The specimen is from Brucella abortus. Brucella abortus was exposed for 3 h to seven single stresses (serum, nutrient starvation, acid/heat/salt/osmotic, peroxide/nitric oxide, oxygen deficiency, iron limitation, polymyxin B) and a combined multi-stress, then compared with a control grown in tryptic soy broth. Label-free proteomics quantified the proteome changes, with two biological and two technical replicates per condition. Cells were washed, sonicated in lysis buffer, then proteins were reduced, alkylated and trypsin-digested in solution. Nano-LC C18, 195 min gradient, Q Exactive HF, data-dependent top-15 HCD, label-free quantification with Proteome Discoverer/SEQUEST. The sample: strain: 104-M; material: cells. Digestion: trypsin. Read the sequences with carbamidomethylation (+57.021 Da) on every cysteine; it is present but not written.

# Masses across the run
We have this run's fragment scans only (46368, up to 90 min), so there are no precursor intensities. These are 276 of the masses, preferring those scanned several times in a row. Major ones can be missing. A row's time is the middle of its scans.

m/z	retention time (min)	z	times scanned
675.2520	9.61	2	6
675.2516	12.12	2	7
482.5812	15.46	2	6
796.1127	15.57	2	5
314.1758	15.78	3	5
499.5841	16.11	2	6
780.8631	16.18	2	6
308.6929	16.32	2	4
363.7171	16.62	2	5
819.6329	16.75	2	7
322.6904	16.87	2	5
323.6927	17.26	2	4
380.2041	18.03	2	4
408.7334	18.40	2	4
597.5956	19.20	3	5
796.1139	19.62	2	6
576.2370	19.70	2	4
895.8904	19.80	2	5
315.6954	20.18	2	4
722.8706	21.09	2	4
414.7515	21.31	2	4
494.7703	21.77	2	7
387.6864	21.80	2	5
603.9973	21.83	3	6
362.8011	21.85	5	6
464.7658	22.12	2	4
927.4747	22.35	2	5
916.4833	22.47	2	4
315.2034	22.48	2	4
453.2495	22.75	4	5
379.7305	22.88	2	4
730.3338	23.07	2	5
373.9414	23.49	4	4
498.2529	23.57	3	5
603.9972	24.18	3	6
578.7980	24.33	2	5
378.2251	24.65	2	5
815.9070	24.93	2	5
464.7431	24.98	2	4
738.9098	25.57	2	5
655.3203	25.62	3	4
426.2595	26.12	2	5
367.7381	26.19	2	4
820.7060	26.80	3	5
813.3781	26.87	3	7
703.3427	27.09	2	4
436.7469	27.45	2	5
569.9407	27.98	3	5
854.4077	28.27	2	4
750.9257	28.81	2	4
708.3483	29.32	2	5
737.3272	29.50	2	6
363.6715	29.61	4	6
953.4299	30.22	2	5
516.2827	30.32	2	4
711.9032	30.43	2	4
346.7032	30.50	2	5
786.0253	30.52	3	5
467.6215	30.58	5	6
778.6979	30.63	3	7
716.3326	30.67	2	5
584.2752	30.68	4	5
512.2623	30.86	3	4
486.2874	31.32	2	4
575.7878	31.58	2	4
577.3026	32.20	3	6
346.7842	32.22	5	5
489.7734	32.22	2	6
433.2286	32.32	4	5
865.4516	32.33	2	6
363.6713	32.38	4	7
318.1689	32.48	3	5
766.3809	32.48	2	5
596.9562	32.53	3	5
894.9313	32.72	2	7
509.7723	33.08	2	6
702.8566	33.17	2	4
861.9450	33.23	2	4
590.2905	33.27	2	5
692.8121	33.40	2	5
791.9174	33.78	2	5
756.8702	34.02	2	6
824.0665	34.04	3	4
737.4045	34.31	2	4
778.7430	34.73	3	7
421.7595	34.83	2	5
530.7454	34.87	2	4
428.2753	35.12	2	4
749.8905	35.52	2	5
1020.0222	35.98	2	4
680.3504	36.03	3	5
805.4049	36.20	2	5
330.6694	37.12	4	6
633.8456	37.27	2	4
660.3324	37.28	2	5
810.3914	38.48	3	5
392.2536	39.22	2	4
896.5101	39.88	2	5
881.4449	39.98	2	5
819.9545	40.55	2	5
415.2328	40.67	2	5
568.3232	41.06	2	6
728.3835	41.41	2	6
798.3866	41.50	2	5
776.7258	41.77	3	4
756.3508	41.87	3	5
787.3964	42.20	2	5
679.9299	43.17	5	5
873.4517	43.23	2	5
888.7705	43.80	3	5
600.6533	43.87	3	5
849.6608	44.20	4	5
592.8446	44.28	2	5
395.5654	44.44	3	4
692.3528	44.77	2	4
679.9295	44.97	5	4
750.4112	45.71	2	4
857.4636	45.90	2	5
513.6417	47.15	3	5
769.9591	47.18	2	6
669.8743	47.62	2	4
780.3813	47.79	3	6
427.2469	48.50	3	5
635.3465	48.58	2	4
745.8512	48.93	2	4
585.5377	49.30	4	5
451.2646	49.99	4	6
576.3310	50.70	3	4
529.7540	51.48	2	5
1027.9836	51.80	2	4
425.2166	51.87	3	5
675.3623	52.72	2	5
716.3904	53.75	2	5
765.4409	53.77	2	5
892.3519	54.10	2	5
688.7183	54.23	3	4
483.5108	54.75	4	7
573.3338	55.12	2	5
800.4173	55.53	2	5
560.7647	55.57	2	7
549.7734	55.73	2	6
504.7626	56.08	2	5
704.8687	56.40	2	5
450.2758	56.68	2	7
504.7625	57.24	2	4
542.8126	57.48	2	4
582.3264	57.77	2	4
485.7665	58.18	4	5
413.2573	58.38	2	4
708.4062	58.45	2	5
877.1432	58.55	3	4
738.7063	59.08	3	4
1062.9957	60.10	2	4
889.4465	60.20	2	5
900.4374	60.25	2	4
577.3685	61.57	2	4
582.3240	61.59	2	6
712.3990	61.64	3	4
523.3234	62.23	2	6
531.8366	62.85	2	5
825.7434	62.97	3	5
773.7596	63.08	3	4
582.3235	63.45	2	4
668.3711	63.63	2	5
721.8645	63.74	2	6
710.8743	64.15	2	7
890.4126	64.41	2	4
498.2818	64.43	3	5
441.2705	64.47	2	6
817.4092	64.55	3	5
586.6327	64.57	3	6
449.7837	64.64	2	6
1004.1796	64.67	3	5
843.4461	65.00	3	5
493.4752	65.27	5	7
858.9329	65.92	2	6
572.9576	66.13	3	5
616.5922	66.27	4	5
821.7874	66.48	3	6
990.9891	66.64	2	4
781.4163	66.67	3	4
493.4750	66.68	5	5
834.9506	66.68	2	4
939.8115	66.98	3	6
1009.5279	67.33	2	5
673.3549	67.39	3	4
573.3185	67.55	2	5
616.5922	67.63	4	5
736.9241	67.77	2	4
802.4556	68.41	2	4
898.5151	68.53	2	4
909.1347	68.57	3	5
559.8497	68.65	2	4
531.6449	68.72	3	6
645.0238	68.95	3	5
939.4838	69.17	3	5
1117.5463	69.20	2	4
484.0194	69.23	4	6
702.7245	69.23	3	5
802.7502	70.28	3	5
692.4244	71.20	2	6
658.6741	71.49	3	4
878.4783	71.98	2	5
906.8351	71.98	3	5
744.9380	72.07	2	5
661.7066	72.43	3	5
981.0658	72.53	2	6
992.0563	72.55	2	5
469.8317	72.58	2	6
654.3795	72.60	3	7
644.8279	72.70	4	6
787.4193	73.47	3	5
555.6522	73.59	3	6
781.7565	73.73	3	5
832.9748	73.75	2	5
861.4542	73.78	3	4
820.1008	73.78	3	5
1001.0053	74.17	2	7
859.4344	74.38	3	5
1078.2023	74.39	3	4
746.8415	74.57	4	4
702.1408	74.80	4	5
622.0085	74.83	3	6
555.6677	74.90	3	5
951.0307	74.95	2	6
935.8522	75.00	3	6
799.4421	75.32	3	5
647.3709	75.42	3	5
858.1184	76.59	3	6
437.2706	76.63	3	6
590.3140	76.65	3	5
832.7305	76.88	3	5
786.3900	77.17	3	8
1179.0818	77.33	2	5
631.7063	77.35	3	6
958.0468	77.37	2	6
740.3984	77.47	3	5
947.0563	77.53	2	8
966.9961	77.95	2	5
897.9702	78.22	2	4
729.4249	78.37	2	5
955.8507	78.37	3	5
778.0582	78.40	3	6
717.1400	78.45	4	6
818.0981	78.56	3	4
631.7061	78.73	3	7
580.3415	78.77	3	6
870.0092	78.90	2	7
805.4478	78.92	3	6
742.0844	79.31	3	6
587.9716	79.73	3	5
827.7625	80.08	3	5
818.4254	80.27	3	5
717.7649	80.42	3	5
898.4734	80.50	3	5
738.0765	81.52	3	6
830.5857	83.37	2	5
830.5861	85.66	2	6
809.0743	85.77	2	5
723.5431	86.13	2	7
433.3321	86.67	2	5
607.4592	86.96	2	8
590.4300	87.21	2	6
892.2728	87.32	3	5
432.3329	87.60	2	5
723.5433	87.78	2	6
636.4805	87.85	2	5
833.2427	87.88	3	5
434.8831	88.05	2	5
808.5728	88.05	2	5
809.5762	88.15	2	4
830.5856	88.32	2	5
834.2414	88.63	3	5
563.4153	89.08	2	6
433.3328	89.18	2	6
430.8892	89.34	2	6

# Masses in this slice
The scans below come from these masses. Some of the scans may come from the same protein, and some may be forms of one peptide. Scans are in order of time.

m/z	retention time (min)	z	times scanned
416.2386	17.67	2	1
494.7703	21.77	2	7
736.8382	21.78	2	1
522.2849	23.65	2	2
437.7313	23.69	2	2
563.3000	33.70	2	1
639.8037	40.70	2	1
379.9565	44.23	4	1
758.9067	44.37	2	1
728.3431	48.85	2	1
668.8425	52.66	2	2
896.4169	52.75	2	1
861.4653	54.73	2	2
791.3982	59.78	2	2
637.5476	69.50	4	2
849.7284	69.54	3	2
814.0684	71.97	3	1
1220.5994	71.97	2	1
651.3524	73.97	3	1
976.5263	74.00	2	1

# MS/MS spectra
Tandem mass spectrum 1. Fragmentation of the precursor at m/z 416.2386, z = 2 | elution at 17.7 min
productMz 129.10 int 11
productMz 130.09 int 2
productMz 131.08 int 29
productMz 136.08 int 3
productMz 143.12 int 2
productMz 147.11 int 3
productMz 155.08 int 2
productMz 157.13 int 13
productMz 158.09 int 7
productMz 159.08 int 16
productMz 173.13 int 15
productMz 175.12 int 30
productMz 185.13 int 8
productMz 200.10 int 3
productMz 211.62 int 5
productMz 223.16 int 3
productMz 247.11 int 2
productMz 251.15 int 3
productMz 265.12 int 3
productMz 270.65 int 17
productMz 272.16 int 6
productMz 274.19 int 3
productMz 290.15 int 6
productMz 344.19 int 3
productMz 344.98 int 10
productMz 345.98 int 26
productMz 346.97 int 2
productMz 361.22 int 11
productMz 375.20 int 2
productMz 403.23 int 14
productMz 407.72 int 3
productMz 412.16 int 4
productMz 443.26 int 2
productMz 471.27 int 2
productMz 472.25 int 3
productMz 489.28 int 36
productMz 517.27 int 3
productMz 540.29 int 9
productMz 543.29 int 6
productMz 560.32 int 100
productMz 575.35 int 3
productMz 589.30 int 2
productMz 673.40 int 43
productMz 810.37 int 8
Proposed sequence: SAIAQSVR 99%
Peaks accounted for: 131.08 -> a2, 157.13 -> AI-CO internal, 158.09 -> y1-NH3, 159.08 -> b2, 175.12 -> y1, 185.13 -> AI internal, 200.10 -> AQ internal, 272.16 -> b3, 274.19 -> y2, 344.19 -> y3-NH3, 361.22 -> y3, 471.27 -> y4-H2O, 472.25 -> y4-NH3, 489.28 -> y4, 543.29 -> y5-NH3, 560.32 -> y5, 673.40 -> y6

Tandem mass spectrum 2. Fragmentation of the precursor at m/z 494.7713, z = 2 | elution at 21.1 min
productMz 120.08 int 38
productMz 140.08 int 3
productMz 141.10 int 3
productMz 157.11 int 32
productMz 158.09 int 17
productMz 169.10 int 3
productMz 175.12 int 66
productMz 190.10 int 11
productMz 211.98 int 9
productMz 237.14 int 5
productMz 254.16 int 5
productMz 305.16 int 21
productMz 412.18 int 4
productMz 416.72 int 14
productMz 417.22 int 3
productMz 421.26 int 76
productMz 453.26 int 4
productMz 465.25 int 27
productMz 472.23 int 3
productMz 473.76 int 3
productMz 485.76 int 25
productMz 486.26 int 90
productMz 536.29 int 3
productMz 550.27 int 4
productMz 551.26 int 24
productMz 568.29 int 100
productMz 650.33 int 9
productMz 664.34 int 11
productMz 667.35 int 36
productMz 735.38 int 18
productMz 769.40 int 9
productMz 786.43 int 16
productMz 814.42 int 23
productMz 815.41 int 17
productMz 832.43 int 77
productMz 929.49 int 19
Proposed sequence: RPAQDVFR 99%
Peaks accounted for: 120.08 -> imm(F), 141.10 -> PA-CO internal, 157.11 -> y1-H2O, 158.09 -> y1-NH3, 169.10 -> PA internal, 175.12 -> y1, 237.14 -> b2-NH3, 254.16 -> b2, 305.16 -> y2-NH3, 412.18 -> PAQD internal, 416.72 -> y7++, 421.26 -> y3, 453.26 -> b4, 485.76 -> prec-H2O++, 486.26 -> prec-NH3++, 536.29 -> y4, 550.27 -> b5-H2O, 551.26 -> b5-NH3, 568.29 -> b5, 650.33 -> b6-NH3, 664.34 -> y5, 667.35 -> b6, 735.38 -> y6, 786.43 -> a7, 814.42 -> b7, 815.41 -> y7-NH3, 832.43 -> y7

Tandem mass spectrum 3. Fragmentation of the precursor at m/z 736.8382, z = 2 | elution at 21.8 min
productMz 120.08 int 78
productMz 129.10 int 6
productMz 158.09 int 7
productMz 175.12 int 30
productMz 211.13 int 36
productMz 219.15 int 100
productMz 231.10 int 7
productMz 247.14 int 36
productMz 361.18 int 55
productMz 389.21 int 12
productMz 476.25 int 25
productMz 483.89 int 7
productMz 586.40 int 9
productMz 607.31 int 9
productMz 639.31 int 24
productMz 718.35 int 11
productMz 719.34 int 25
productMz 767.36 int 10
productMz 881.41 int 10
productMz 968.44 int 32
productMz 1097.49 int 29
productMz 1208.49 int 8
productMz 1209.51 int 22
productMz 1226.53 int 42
Proposed sequence: FVEESNQYSNQK 99%
Peaks accounted for: 120.08 -> imm(F), 129.10 -> y1-H2O, 219.15 -> a2, 247.14 -> b2, 389.21 -> y3, 476.25 -> y4, 639.31 -> y5, 767.36 -> y6, 881.41 -> y7, 968.44 -> y8, 1097.49 -> y9, 1209.51 -> y10-NH3, 1226.53 -> y10

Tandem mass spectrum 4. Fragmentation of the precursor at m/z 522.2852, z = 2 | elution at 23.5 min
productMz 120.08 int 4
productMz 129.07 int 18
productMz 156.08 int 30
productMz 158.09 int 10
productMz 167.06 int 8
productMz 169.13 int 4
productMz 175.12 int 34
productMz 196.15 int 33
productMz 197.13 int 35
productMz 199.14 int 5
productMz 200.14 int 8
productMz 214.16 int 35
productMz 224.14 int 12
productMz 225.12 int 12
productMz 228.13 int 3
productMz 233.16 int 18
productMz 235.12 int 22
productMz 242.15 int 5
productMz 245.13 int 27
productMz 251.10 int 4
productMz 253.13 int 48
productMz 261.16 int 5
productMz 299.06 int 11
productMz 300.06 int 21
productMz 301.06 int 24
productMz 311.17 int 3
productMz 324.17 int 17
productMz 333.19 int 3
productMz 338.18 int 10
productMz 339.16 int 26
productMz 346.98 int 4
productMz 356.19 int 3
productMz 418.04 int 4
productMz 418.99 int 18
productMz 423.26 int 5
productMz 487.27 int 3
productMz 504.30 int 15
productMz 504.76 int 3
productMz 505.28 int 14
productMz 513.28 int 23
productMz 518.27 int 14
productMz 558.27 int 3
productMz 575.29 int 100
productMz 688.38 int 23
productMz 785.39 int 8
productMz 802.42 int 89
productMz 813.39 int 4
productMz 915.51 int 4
Proposed sequence: QINIGGQGTR 99%
Peaks accounted for: 158.09 -> y1-NH3, 175.12 -> y1, 200.14 -> IN-CO internal, 214.16 -> a2, 224.14 -> b2-H2O, 225.12 -> b2-NH3, 228.13 -> IN internal, 242.15 -> b2, 333.19 -> y3, 338.18 -> b3-H2O, 339.16 -> b3-NH3, 356.19 -> b3, 513.28 -> prec-H2O++, 518.27 -> y5, 558.27 -> y6-NH3, 575.29 -> y6, 688.38 -> y7, 785.39 -> y8-NH3, 802.42 -> y8, 915.51 -> y9

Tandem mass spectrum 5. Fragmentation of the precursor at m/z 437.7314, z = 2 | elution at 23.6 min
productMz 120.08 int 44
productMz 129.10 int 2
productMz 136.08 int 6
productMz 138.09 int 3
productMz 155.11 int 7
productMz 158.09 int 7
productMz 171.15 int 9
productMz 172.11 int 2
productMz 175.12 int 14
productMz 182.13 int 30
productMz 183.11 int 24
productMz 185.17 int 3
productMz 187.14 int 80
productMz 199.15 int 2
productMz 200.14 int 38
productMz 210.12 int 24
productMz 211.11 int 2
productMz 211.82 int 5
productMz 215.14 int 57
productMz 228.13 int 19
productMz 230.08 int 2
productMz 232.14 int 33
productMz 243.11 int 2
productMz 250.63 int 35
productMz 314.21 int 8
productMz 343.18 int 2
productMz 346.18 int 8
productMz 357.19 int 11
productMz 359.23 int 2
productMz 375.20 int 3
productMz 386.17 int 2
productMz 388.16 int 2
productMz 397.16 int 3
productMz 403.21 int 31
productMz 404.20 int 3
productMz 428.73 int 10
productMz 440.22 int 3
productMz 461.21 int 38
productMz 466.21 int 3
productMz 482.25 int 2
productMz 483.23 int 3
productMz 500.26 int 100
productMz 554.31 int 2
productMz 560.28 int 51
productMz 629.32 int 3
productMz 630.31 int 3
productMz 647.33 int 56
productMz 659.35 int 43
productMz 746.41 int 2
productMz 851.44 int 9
Proposed sequence: QVFPGGGGR 99%
Peaks accounted for: 120.08 -> imm(F), 158.09 -> y1-NH3, 175.12 -> y1, 200.14 -> a2, 210.12 -> b2-H2O, 211.11 -> b2-NH3, 228.13 -> b2, 232.14 -> y2, 250.63 -> y6++, 346.18 -> y4, 357.19 -> b3-H2O, 375.20 -> b3, 403.21 -> y5, 428.73 -> prec-H2O++, 483.23 -> y6-NH3, 500.26 -> y6, 630.31 -> y7-NH3, 647.33 -> y7
Likely also present: TLVVGGDGR/2 at m/z 437.24, with 215.14 -> b2, 314.21 -> b3, 461.21 -> y5, 560.28 -> y6, 659.35 -> y7

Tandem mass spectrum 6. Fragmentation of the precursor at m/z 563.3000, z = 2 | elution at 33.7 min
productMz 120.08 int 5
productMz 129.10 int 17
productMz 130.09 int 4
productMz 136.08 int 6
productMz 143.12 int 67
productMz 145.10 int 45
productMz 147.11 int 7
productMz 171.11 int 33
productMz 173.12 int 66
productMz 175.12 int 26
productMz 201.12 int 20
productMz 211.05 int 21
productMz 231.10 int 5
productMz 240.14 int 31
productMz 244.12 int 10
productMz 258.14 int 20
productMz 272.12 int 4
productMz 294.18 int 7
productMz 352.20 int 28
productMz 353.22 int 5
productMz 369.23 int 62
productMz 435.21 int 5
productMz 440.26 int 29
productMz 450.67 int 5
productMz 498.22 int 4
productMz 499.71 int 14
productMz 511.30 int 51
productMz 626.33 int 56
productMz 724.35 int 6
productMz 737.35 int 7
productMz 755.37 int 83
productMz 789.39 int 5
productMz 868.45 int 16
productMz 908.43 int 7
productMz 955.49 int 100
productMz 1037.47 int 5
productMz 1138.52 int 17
Proposed sequence: AVSIEDAAPPR 99%
Peaks accounted for: 143.12 -> a2, 171.11 -> b2, 175.12 -> y1, 201.12 -> SI internal, 240.14 -> b3-H2O, 258.14 -> b3, 352.20 -> y3-NH3, 353.22 -> b4-H2O, 369.23 -> y3, 440.26 -> y4, 511.30 -> y5, 626.33 -> y6, 755.37 -> y7, 868.45 -> y8, 955.49 -> y9

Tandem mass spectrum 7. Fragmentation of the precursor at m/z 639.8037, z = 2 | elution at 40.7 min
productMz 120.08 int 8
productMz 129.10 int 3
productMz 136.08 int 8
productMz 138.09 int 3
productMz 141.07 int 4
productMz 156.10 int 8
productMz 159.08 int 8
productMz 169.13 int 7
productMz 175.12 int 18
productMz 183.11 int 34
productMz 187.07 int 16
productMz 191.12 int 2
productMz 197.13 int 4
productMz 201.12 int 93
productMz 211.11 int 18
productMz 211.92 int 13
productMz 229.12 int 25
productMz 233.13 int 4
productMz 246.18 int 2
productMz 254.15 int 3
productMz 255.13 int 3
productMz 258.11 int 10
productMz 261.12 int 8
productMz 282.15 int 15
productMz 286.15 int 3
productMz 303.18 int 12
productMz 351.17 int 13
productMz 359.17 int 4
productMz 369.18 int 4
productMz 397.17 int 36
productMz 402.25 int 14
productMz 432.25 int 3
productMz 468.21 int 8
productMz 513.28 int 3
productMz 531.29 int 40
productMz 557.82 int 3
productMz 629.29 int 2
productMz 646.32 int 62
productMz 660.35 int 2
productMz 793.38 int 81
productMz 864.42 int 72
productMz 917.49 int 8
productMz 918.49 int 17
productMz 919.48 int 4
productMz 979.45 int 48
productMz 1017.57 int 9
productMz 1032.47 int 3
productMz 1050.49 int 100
Proposed sequence: EVADAFDEVQR 99%
Peaks accounted for: 120.08 -> imm(F), 159.08 -> AD-CO internal, 175.12 -> y1, 187.07 -> AD internal, 201.12 -> a2, 211.11 -> b2-H2O, 229.12 -> b2, 258.11 -> ADA internal, 282.15 -> b3-H2O, 286.15 -> y2-NH3, 303.18 -> y2, 397.17 -> b4-H2O, 402.25 -> y3, 468.21 -> b5-H2O, 513.28 -> y4-H2O, 531.29 -> y4, 629.29 -> y5-NH3, 646.32 -> y5, 793.38 -> y6, 864.42 -> y7, 979.45 -> y8, 1032.47 -> y9-H2O, 1050.49 -> y9

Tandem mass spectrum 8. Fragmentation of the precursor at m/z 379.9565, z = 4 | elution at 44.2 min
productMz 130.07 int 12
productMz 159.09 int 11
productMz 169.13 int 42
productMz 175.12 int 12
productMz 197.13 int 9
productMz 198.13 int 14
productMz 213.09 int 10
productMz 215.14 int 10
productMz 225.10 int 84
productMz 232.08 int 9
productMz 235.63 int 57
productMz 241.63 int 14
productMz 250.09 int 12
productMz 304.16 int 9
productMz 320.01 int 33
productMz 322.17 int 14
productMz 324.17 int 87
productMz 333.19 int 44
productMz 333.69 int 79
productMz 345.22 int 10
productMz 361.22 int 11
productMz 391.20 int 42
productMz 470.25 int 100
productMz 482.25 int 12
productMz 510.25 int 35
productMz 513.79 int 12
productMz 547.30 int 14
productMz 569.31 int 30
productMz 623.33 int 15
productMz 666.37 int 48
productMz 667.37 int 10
Proposed sequence: SHVWIIDPVHGTR 99%
Peaks accounted for: 159.09 -> imm(W), 169.13 -> PV-CO internal, 175.12 -> y1, 197.13 -> PV internal, 213.09 -> DP internal, 225.10 -> b2, 235.63 -> y4++, 324.17 -> b3, 333.19 -> y3, 333.69 -> y6++, 391.20 -> y7++, 470.25 -> y4, 482.25 -> a4, 510.25 -> b4, 569.31 -> y5, 623.33 -> b5, 666.37 -> y6

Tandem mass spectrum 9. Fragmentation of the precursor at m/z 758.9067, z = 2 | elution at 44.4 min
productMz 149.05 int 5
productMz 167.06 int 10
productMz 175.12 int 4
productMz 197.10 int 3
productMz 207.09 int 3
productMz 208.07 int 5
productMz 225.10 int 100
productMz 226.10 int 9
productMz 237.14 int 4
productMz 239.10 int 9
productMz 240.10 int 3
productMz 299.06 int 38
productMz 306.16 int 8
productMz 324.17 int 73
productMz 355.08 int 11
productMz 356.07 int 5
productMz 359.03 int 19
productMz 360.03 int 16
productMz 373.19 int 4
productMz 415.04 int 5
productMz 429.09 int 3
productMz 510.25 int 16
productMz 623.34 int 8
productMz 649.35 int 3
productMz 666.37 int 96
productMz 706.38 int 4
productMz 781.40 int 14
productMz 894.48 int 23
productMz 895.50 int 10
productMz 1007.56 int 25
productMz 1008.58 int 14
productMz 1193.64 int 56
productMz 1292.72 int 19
Same neutral mass as scan 8, in a different charge state and at about the same time. Shared peaks include that scan's b2, b3, b4, b5, y1 and y6.
Proposed sequence: SHVWIIDPVHGTR 99%
Peaks accounted for: 175.12 -> y1, 197.10 -> a2, 207.09 -> b2-H2O, 225.10 -> b2, 237.14 -> HV internal, 306.16 -> b3-H2O, 324.17 -> b3, 510.25 -> b4, 623.34 -> b5, 649.35 -> y6-NH3, 666.37 -> y6, 706.38 -> y12-H2O++, 781.40 -> y7, 894.48 -> y8, 1007.56 -> y9, 1193.64 -> y10, 1292.72 -> y11

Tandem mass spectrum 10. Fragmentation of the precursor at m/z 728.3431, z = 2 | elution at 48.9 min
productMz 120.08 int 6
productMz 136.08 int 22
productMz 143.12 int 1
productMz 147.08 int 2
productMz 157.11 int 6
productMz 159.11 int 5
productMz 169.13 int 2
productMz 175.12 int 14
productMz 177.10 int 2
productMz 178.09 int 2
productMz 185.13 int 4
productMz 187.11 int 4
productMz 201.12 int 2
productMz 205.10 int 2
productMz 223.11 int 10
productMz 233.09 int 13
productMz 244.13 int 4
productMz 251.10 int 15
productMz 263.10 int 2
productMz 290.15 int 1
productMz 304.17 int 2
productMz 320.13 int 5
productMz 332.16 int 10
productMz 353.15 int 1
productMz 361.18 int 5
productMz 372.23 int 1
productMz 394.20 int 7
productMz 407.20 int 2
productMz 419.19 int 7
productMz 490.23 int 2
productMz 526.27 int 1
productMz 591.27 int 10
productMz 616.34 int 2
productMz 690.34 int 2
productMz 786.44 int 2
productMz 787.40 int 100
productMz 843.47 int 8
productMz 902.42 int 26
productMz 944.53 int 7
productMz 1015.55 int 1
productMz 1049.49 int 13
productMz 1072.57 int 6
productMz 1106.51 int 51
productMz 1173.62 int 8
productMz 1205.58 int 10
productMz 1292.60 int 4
Proposed sequence: YSVGFDPVTEADR 99%
Peaks accounted for: 120.08 -> imm(F), 136.08 -> imm(Y), 157.11 -> y1-H2O, 159.11 -> SV-CO internal, 175.12 -> y1, 177.10 -> GF-CO internal, 187.11 -> SV internal, 201.12 -> VT internal, 205.10 -> GF internal, 223.11 -> a2, 233.09 -> b2-H2O, 244.13 -> SVG internal, 251.10 -> b2, 263.10 -> FD internal, 290.15 -> y2, 304.17 -> VGF internal, 320.13 -> GFD internal, 332.16 -> b3-H2O, 361.18 -> y3, 394.20 -> y7++, 407.20 -> b4, 419.19 -> VGFD internal, 490.23 -> y4, 591.27 -> y5, 690.34 -> y6, 787.40 -> y7, 902.42 -> y8, 1049.49 -> y9, 1106.51 -> y10, 1205.58 -> y11, 1292.60 -> y12
Likely also present: ALVTGATGGLGEAIAR/2 at m/z 728.91, with 185.13 -> b2, 616.34 -> y6, 843.47 -> y9, 1015.55 -> y11, 1072.57 -> y12, 1173.62 -> y13

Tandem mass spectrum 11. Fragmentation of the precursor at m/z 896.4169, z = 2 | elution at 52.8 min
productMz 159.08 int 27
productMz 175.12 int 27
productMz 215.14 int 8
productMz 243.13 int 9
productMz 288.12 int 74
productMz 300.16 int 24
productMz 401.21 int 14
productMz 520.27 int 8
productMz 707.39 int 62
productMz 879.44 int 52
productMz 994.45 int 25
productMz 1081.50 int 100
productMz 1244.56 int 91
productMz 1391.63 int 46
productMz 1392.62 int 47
Proposed sequence: TGELFYSDGDGAYLQR 99%
Peaks accounted for: 159.08 -> b2, 175.12 -> y1, 243.13 -> EL internal, 288.12 -> b3, 300.16 -> GEL internal, 401.21 -> b4, 707.39 -> y6, 879.44 -> y8, 1081.50 -> y10, 1244.56 -> y11, 1391.63 -> y12

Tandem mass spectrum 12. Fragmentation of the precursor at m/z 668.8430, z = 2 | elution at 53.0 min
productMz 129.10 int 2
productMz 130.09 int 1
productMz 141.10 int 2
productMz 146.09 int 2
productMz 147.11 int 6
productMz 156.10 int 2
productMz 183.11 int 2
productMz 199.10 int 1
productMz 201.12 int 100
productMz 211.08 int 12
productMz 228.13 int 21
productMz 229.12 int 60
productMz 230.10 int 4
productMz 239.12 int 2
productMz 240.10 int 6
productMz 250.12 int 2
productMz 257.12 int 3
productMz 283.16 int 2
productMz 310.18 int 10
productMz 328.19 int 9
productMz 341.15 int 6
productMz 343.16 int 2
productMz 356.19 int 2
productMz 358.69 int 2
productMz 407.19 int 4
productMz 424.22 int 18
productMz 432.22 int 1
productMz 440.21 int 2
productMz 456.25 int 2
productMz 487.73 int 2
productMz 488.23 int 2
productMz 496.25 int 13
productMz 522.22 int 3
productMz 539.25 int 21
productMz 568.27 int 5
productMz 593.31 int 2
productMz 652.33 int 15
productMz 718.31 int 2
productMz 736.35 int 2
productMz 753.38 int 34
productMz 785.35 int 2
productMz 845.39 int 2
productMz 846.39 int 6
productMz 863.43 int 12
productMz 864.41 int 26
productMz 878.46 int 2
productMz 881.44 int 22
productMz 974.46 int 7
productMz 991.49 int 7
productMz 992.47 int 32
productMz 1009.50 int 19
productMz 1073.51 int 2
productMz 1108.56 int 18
Proposed sequence: DIVQQTLDNYK 99%
Peaks accounted for: 129.10 -> y1-H2O, 130.09 -> y1-NH3, 147.11 -> y1, 201.12 -> a2, 228.13 -> VQ internal, 229.12 -> b2, 257.12 -> QQ internal, 310.18 -> y2, 328.19 -> b3, 343.16 -> LDN internal, 407.19 -> y3-NH3, 424.22 -> y3, 432.22 -> y7-H2O++, 456.25 -> b4, 496.25 -> y8-H2O++, 522.22 -> y4-NH3, 539.25 -> y4, 652.33 -> y5, 736.35 -> y6-NH3, 753.38 -> y6, 863.43 -> y7-H2O, 864.41 -> y7-NH3, 881.44 -> y7, 991.49 -> y8-H2O, 992.47 -> y8-NH3, 1009.50 -> y8, 1108.56 -> y9

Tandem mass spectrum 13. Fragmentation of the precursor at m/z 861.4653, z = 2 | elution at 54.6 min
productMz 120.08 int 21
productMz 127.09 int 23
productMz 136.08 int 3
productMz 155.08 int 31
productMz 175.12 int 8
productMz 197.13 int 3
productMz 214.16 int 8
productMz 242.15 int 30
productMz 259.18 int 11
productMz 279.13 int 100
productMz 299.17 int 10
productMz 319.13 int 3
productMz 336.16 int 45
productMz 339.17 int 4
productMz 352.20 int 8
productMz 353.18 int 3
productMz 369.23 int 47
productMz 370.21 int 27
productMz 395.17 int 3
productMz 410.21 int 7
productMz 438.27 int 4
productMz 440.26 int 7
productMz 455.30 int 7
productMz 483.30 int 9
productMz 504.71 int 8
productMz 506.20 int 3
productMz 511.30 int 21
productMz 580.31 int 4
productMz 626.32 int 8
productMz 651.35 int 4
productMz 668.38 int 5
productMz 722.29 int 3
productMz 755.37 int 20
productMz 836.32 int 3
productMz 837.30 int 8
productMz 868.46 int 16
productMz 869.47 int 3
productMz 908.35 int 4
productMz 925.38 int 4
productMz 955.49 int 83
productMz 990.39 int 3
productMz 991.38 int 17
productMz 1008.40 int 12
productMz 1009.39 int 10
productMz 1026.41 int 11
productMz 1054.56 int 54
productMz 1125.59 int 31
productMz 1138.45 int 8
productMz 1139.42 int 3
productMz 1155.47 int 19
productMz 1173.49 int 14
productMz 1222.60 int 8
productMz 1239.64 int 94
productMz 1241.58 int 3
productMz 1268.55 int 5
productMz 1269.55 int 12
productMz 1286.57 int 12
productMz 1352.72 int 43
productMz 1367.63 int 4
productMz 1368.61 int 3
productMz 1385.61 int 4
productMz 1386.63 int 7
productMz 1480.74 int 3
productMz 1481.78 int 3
Compared with scan 6, the neutral mass is about 596.33 Da heavier. Recurring here: scan 6's y1, y3, y4, y5, y6, y7, y8 and y9.
Proposed sequence: AGIQINAVSIEDAAPPR 99%
Peaks accounted for: 175.12 -> y1, 214.16 -> a3, 242.15 -> b3, 299.17 -> GIQ internal, 352.20 -> b4-H2O, 353.18 -> b4-NH3, 369.23 -> y3, 370.21 -> b4, 440.26 -> y4, 455.30 -> a5, 483.30 -> b5, 511.30 -> y5, 580.31 -> b6-NH3, 626.32 -> y6, 651.35 -> b7-NH3, 668.38 -> b7, 755.37 -> y7, 868.46 -> y8, 955.49 -> y9, 1054.56 -> y10, 1125.59 -> y11, 1222.60 -> y12-NH3, 1239.64 -> y12, 1352.72 -> y13

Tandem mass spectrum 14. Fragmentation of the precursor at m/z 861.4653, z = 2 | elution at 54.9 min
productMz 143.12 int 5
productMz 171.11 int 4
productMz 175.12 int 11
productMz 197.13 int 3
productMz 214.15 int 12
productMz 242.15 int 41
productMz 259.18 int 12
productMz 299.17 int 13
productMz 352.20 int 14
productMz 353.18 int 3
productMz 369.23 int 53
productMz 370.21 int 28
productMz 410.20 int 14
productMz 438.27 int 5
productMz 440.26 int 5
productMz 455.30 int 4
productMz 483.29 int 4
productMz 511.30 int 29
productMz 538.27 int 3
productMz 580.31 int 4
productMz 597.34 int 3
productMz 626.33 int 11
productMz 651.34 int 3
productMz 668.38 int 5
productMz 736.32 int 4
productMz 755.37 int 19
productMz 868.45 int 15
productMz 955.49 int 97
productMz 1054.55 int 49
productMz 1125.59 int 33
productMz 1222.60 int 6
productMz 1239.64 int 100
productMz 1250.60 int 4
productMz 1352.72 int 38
Same precursor as scan 13 and at about the same time. The peaks in common include that scan's y6, y7, y8, y9, y10, y11, y12 and y13.
Proposed sequence: AGIQINAVSIEDAAPPR 99%
Peaks accounted for: 143.12 -> GI-CO internal, 171.11 -> GI internal, 175.12 -> y1, 214.15 -> a3, 242.15 -> b3, 299.17 -> GIQ internal, 352.20 -> b4-H2O, 353.18 -> b4-NH3, 369.23 -> y3, 370.21 -> b4, 440.26 -> y4, 455.30 -> a5, 483.29 -> b5, 511.30 -> y5, 580.31 -> b6-NH3, 597.34 -> b6, 626.33 -> y6, 668.38 -> b7, 755.37 -> y7, 868.45 -> y8, 955.49 -> y9, 1054.55 -> y10, 1125.59 -> y11, 1239.64 -> y12, 1352.72 -> y13

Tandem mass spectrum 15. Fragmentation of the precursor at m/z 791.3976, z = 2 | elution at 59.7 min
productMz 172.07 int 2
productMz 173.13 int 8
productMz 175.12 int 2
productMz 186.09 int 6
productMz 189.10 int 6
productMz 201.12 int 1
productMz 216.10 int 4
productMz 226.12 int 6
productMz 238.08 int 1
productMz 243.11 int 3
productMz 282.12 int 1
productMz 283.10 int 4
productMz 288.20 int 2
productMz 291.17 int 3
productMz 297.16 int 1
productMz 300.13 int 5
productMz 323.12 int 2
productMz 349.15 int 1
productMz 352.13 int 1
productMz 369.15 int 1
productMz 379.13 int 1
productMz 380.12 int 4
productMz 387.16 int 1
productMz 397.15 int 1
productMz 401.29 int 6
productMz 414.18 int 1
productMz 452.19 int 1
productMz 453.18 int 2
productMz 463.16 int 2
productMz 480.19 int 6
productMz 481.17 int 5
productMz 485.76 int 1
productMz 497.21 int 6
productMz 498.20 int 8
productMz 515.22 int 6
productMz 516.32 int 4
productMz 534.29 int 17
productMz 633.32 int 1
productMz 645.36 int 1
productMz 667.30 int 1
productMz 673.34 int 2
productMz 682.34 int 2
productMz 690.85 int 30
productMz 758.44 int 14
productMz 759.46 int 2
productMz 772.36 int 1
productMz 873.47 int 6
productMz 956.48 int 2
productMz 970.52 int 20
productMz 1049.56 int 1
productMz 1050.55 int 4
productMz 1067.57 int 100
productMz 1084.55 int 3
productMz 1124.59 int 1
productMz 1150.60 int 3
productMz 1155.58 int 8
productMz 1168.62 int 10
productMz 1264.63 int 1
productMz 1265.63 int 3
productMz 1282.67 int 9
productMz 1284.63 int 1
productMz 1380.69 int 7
Proposed sequence: GGGQNTPPDLEDILR 99%
Peaks accounted for: 172.07 -> b3, 175.12 -> y1, 186.09 -> GQ internal, 216.10 -> NT internal, 243.11 -> QN internal, 282.12 -> b4-H2O, 283.10 -> b4-NH3, 288.20 -> y2, 300.13 -> b4, 397.15 -> b5-NH3, 401.29 -> y3, 414.18 -> b5, 485.76 -> y8++, 497.21 -> b6-H2O, 498.20 -> b6-NH3, 515.22 -> b6, 516.32 -> y4, 534.29 -> y9++, 633.32 -> y11-NH3++, 645.36 -> y5, 758.44 -> y6, 873.47 -> y7, 970.52 -> y8, 1049.56 -> y9-H2O, 1050.55 -> y9-NH3, 1067.57 -> y9, 1150.60 -> y10-H2O, 1168.62 -> y10, 1265.63 -> y11-NH3, 1282.67 -> y11

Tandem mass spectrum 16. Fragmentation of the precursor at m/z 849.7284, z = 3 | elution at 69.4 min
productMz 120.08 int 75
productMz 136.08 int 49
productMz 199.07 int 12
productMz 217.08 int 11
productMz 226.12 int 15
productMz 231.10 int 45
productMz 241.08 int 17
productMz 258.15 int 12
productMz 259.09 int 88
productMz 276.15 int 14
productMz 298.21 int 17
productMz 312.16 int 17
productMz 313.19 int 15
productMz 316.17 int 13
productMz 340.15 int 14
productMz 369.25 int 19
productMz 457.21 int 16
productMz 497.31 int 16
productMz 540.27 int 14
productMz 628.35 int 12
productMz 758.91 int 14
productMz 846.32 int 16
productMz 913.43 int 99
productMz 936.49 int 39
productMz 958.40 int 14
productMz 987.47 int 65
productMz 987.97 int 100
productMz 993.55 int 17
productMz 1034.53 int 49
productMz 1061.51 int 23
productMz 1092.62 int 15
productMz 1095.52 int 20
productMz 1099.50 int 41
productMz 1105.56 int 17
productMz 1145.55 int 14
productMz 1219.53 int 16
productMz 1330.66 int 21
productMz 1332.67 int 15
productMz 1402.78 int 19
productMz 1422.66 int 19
Proposed sequence: EEVSEPGLHFHWWPFETYEK 90%
Peaks accounted for: 120.08 -> imm(F), 136.08 -> imm(Y), 199.07 -> SE-H2O internal, 217.08 -> SE internal, 231.10 -> a2, 241.08 -> b2-H2O, 258.15 -> y2-H2O, 259.09 -> b2, 276.15 -> y2, 340.15 -> b3-H2O, 540.27 -> y4, 913.43 -> y7, 987.47 -> y15++, 987.97 -> y15++ 13C, 1095.52 -> y17++, 1099.50 -> y8, 1422.66 -> y10

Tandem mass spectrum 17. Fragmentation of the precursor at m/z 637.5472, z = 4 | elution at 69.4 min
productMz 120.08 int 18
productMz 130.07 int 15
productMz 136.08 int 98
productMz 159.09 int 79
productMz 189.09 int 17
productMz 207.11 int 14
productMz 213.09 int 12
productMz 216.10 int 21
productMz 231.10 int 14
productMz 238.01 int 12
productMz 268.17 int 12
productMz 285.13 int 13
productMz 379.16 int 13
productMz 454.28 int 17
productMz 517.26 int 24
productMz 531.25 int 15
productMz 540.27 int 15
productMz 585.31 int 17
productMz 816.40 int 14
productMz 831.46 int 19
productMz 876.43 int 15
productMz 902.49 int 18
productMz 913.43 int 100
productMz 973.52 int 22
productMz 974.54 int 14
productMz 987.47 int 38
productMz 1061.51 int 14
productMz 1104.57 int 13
The same neutral mass as scan 16, at another charge and at about the same time. Recurring here: scan 16's y4, y7 and y15++.
Proposed sequence: EEVSEPGLHFHWWPFETYEK 60%
Peaks accounted for: 120.08 -> imm(F), 136.08 -> imm(Y), 159.09 -> imm(W), 231.10 -> a2, 268.17 -> PGL internal, 285.13 -> HF internal, 540.27 -> y4, 913.43 -> y7, 987.47 -> y15++

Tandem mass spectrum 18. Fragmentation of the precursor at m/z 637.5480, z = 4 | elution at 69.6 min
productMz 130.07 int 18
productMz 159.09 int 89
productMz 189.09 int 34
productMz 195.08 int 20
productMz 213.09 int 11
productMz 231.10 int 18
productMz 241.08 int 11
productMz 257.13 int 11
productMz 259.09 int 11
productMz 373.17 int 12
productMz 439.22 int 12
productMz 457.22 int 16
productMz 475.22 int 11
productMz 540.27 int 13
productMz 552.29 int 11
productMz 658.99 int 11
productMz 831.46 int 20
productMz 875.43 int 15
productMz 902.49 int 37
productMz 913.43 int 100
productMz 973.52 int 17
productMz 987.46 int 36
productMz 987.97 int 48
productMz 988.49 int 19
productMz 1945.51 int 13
The same neutral mass as scan 16, at another charge and at about the same time. Shared peaks include scan 16's b2, y4, y7 and y15++.
Proposed sequence: EEVSEPGLHFHWWPFETYEK 90%
Peaks accounted for: 159.09 -> imm(W), 231.10 -> a2, 241.08 -> b2-H2O, 259.09 -> b2, 373.17 -> WW internal, 439.22 -> y3, 457.22 -> y7++, 540.27 -> y4, 552.29 -> PGLHF internal, 913.43 -> y7, 987.46 -> y15++, 987.97 -> y15++ 13C

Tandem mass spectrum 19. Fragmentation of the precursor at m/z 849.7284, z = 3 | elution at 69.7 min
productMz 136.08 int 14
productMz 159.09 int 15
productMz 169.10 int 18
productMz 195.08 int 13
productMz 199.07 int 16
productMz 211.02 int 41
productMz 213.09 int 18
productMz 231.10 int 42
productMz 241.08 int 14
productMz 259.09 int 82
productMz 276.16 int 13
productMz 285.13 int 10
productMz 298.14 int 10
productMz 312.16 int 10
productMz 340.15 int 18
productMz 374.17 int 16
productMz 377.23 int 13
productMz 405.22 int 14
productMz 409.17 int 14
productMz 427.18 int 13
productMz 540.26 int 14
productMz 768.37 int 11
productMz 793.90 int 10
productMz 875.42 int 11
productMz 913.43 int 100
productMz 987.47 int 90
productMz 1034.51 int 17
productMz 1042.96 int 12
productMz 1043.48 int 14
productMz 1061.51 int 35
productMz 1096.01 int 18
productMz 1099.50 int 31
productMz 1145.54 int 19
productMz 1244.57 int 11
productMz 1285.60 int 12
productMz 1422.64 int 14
The same precursor as scan 16 and at about the same time. Recurring here: scan 16's b2, y2, y4, y7, y8, y10 and y15++.
Proposed sequence: EEVSEPGLHFHWWPFETYEK 90%
Peaks accounted for: 136.08 -> imm(Y), 159.09 -> imm(W), 231.10 -> a2, 241.08 -> b2-H2O, 259.09 -> b2, 276.16 -> y2, 285.13 -> HF internal, 340.15 -> b3-H2O, 374.17 -> PFE internal, 405.22 -> PGLH internal, 427.18 -> b4-H2O, 540.26 -> y4, 913.43 -> y7, 987.47 -> y15++, 1043.48 -> y16-NH3++, 1099.50 -> y8, 1244.57 -> b11-H2O, 1285.60 -> y9, 1422.64 -> y10

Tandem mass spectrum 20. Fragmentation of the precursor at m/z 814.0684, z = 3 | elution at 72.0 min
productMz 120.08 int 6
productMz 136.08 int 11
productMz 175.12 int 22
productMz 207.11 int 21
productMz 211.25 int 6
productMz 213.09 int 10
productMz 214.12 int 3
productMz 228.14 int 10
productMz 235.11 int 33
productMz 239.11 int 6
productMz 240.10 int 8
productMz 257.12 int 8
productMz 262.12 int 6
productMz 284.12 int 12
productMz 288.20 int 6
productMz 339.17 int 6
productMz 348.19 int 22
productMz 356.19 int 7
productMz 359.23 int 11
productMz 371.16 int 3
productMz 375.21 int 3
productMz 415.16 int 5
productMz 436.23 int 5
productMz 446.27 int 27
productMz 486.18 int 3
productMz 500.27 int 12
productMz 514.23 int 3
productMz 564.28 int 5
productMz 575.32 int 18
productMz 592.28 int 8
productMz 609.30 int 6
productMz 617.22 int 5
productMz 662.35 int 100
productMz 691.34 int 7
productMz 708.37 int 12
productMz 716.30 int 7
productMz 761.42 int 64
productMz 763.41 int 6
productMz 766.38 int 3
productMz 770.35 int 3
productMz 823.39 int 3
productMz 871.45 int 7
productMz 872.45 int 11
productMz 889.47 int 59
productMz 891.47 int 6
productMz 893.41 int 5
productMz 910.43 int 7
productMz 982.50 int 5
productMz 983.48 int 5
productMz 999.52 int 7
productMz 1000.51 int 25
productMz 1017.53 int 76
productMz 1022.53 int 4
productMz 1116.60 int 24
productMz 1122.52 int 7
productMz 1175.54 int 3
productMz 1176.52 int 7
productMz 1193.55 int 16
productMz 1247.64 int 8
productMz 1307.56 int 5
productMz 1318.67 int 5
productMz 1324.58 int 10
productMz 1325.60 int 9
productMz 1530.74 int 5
Proposed sequence: AYLFNVDSPDAMVQQVSESAIR 99%
Peaks accounted for: 120.08 -> imm(F), 136.08 -> imm(Y), 175.12 -> y1, 207.11 -> a2, 213.09 -> PD internal, 214.12 -> NV internal, 228.14 -> VQ internal, 235.11 -> b2, 257.12 -> QQ internal, 262.12 -> FN internal, 284.12 -> PDA internal, 288.20 -> y2, 348.19 -> b3, 356.19 -> VQQ internal, 415.16 -> PDAM internal, 436.23 -> y8-H2O++, 446.27 -> y4, 500.27 -> y9-H2O++, 514.23 -> PDAMV internal, 575.32 -> y5, 592.28 -> b5-NH3, 609.30 -> b5, 662.35 -> y6, 691.34 -> b6-NH3, 708.37 -> b6, 761.42 -> y7, 823.39 -> b7, 871.45 -> y8-H2O, 872.45 -> y8-NH3, 889.47 -> y8, 893.41 -> b8-NH3, 910.43 -> b8, 999.52 -> y9-H2O, 1000.51 -> y9-NH3, 1017.53 -> y9, 1116.60 -> y10, 1122.52 -> b10, 1175.54 -> b11-H2O, 1176.52 -> b11-NH3, 1193.55 -> b11, 1247.64 -> y11, 1307.56 -> b12-NH3, 1318.67 -> y12, 1324.58 -> b12, 1530.74 -> y14

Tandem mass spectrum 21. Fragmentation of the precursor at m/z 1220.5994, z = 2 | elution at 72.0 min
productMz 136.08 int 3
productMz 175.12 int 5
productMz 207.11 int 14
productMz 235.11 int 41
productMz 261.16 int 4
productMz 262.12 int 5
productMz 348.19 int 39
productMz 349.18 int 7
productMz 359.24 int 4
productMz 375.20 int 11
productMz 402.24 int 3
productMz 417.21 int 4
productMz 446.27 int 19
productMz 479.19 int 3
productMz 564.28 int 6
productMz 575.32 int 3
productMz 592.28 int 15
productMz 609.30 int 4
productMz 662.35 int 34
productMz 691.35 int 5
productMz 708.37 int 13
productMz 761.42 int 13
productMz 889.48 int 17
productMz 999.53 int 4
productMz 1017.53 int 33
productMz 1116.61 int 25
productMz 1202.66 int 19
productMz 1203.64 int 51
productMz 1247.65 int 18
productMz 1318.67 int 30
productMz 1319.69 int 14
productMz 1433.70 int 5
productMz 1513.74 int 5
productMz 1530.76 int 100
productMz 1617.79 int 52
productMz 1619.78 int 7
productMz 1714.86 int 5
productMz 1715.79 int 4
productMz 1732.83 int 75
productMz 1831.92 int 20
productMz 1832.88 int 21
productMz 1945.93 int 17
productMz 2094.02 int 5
The same neutral mass as scan 20, in a different charge state and at about the same time. The peaks in common include scan 20's y6, y7, y8, y9, y10, y11, y12 and y14.
Proposed sequence: AYLFNVDSPDAMVQQVSESAIR 99%
Peaks accounted for: 136.08 -> imm(Y), 175.12 -> y1, 207.11 -> a2, 235.11 -> b2, 261.16 -> LF internal, 262.12 -> FN internal, 348.19 -> b3, 359.24 -> y3, 375.20 -> LFN internal, 446.27 -> y4, 575.32 -> y5, 592.28 -> b5-NH3, 609.30 -> b5, 662.35 -> y6, 691.35 -> b6-NH3, 708.37 -> b6, 761.42 -> y7, 889.48 -> y8, 999.53 -> y9-H2O, 1017.53 -> y9, 1116.61 -> y10, 1247.65 -> y11, 1318.67 -> y12, 1433.70 -> y13, 1513.74 -> y14-NH3, 1530.76 -> y14, 1617.79 -> y15, 1715.79 -> y16-NH3, 1732.83 -> y16, 1831.92 -> y17, 1945.93 -> y18

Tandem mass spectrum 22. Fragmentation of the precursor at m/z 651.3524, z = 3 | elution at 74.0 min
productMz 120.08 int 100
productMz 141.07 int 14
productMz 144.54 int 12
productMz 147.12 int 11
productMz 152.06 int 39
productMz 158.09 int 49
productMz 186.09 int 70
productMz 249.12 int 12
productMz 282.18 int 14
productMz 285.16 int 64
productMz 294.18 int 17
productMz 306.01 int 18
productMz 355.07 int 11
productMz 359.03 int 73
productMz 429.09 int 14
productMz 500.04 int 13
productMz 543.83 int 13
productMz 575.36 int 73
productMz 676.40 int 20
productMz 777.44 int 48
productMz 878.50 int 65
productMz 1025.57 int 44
Proposed sequence: NAVLEDATLFTTTPALFK 99%
Peaks accounted for: 120.08 -> imm(F), 147.12 -> y1, 158.09 -> a2, 186.09 -> b2, 249.12 -> FT internal, 282.18 -> PAL internal, 285.16 -> b3, 294.18 -> y2, 575.36 -> y5, 676.40 -> y6, 777.44 -> y7, 878.50 -> y8, 1025.57 -> y9

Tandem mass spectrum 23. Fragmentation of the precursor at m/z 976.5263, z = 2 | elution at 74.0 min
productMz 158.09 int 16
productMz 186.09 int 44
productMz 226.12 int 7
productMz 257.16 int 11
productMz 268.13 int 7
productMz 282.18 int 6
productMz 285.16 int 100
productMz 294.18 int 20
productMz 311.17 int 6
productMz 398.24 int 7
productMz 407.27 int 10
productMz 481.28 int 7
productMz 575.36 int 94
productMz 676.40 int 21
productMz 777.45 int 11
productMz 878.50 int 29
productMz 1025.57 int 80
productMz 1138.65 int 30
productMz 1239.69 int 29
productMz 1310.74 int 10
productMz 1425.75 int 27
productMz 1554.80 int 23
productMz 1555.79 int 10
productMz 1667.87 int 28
Same neutral mass as scan 22, in a different charge state and at about the same time. Recurring here: that scan's b2, b3, y2, y5, y6, y7, y8 and y9.
Proposed sequence: NAVLEDATLFTTTPALFK 99%
Peaks accounted for: 158.09 -> a2, 186.09 -> b2, 257.16 -> a3, 268.13 -> b3-NH3, 282.18 -> PAL internal, 285.16 -> b3, 294.18 -> y2, 398.24 -> b4, 407.27 -> y3, 575.36 -> y5, 676.40 -> y6, 777.45 -> y7, 878.50 -> y8, 1025.57 -> y9, 1138.65 -> y10, 1239.69 -> y11, 1310.74 -> y12, 1425.75 -> y13, 1554.80 -> y14

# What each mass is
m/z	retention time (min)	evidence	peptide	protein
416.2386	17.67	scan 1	SAIAQSVR	hlfK
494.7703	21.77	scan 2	RPAQDVFR	hlfK
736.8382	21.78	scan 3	FVEESNQYSNQK	hlfK
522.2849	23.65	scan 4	QINIGGQGTR	hlfK
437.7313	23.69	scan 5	QVFPGGGGR	hlfK
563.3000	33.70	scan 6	AVSIEDAAPPR	hlfK
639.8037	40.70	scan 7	EVADAFDEVQR	hlfK
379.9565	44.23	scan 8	SHVWIIDPVHGTR	Histidinol-phosphatase (Q57A38)
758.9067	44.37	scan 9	SHVWIIDPVHGTR	Histidinol-phosphatase (Q57A38)
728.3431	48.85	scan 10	YSVGFDPVTEADR	Histidinol-phosphatase (Q57A38)
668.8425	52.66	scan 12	DIVQQTLDNYK	hlfK
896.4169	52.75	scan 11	TGELFYSDGDGAYLQR	Histidinol-phosphatase (Q57A38)
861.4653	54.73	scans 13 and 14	AGIQINAVSIEDAAPPR	hlfK
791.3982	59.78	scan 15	GGGQNTPPDLEDILR	hlfK
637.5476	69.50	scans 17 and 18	EEVSEPGLHFHWWPFETYEK	hlfK
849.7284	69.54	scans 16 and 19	EEVSEPGLHFHWWPFETYEK	hlfK
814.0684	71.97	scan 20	AYLFNVDSPDAMVQQVSESAIR	hlfK
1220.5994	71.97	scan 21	AYLFNVDSPDAMVQQVSESAIR	hlfK
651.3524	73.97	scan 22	NAVLEDATLFTTTPALFK	Histidinol-phosphatase (Q57A38)
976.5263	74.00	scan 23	NAVLEDATLFTTTPALFK	Histidinol-phosphatase (Q57A38)

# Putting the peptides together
- Scans 1, 2, 3, 4, 5, 6, 7, 12, 13, 14, 15, 16, 18, 19, 20 and 21: 12 peptides of Protein HflK (hlfK, Q57CB1). These scans cover residues 37-51, 59-67, 110-129, 136-145, 175-196, 202-209, 213-259 and 267-278 of its 384 residues. Scan 17 may belong here too.
- Scans 8, 9, 10, 11, 22 and 23: 4 peptides of Histidinol-phosphatase (BruAb2_0045, Q57A38). These scans cover residues 33-45, 77-89, 120-135 and 148-165 of its 258 residues.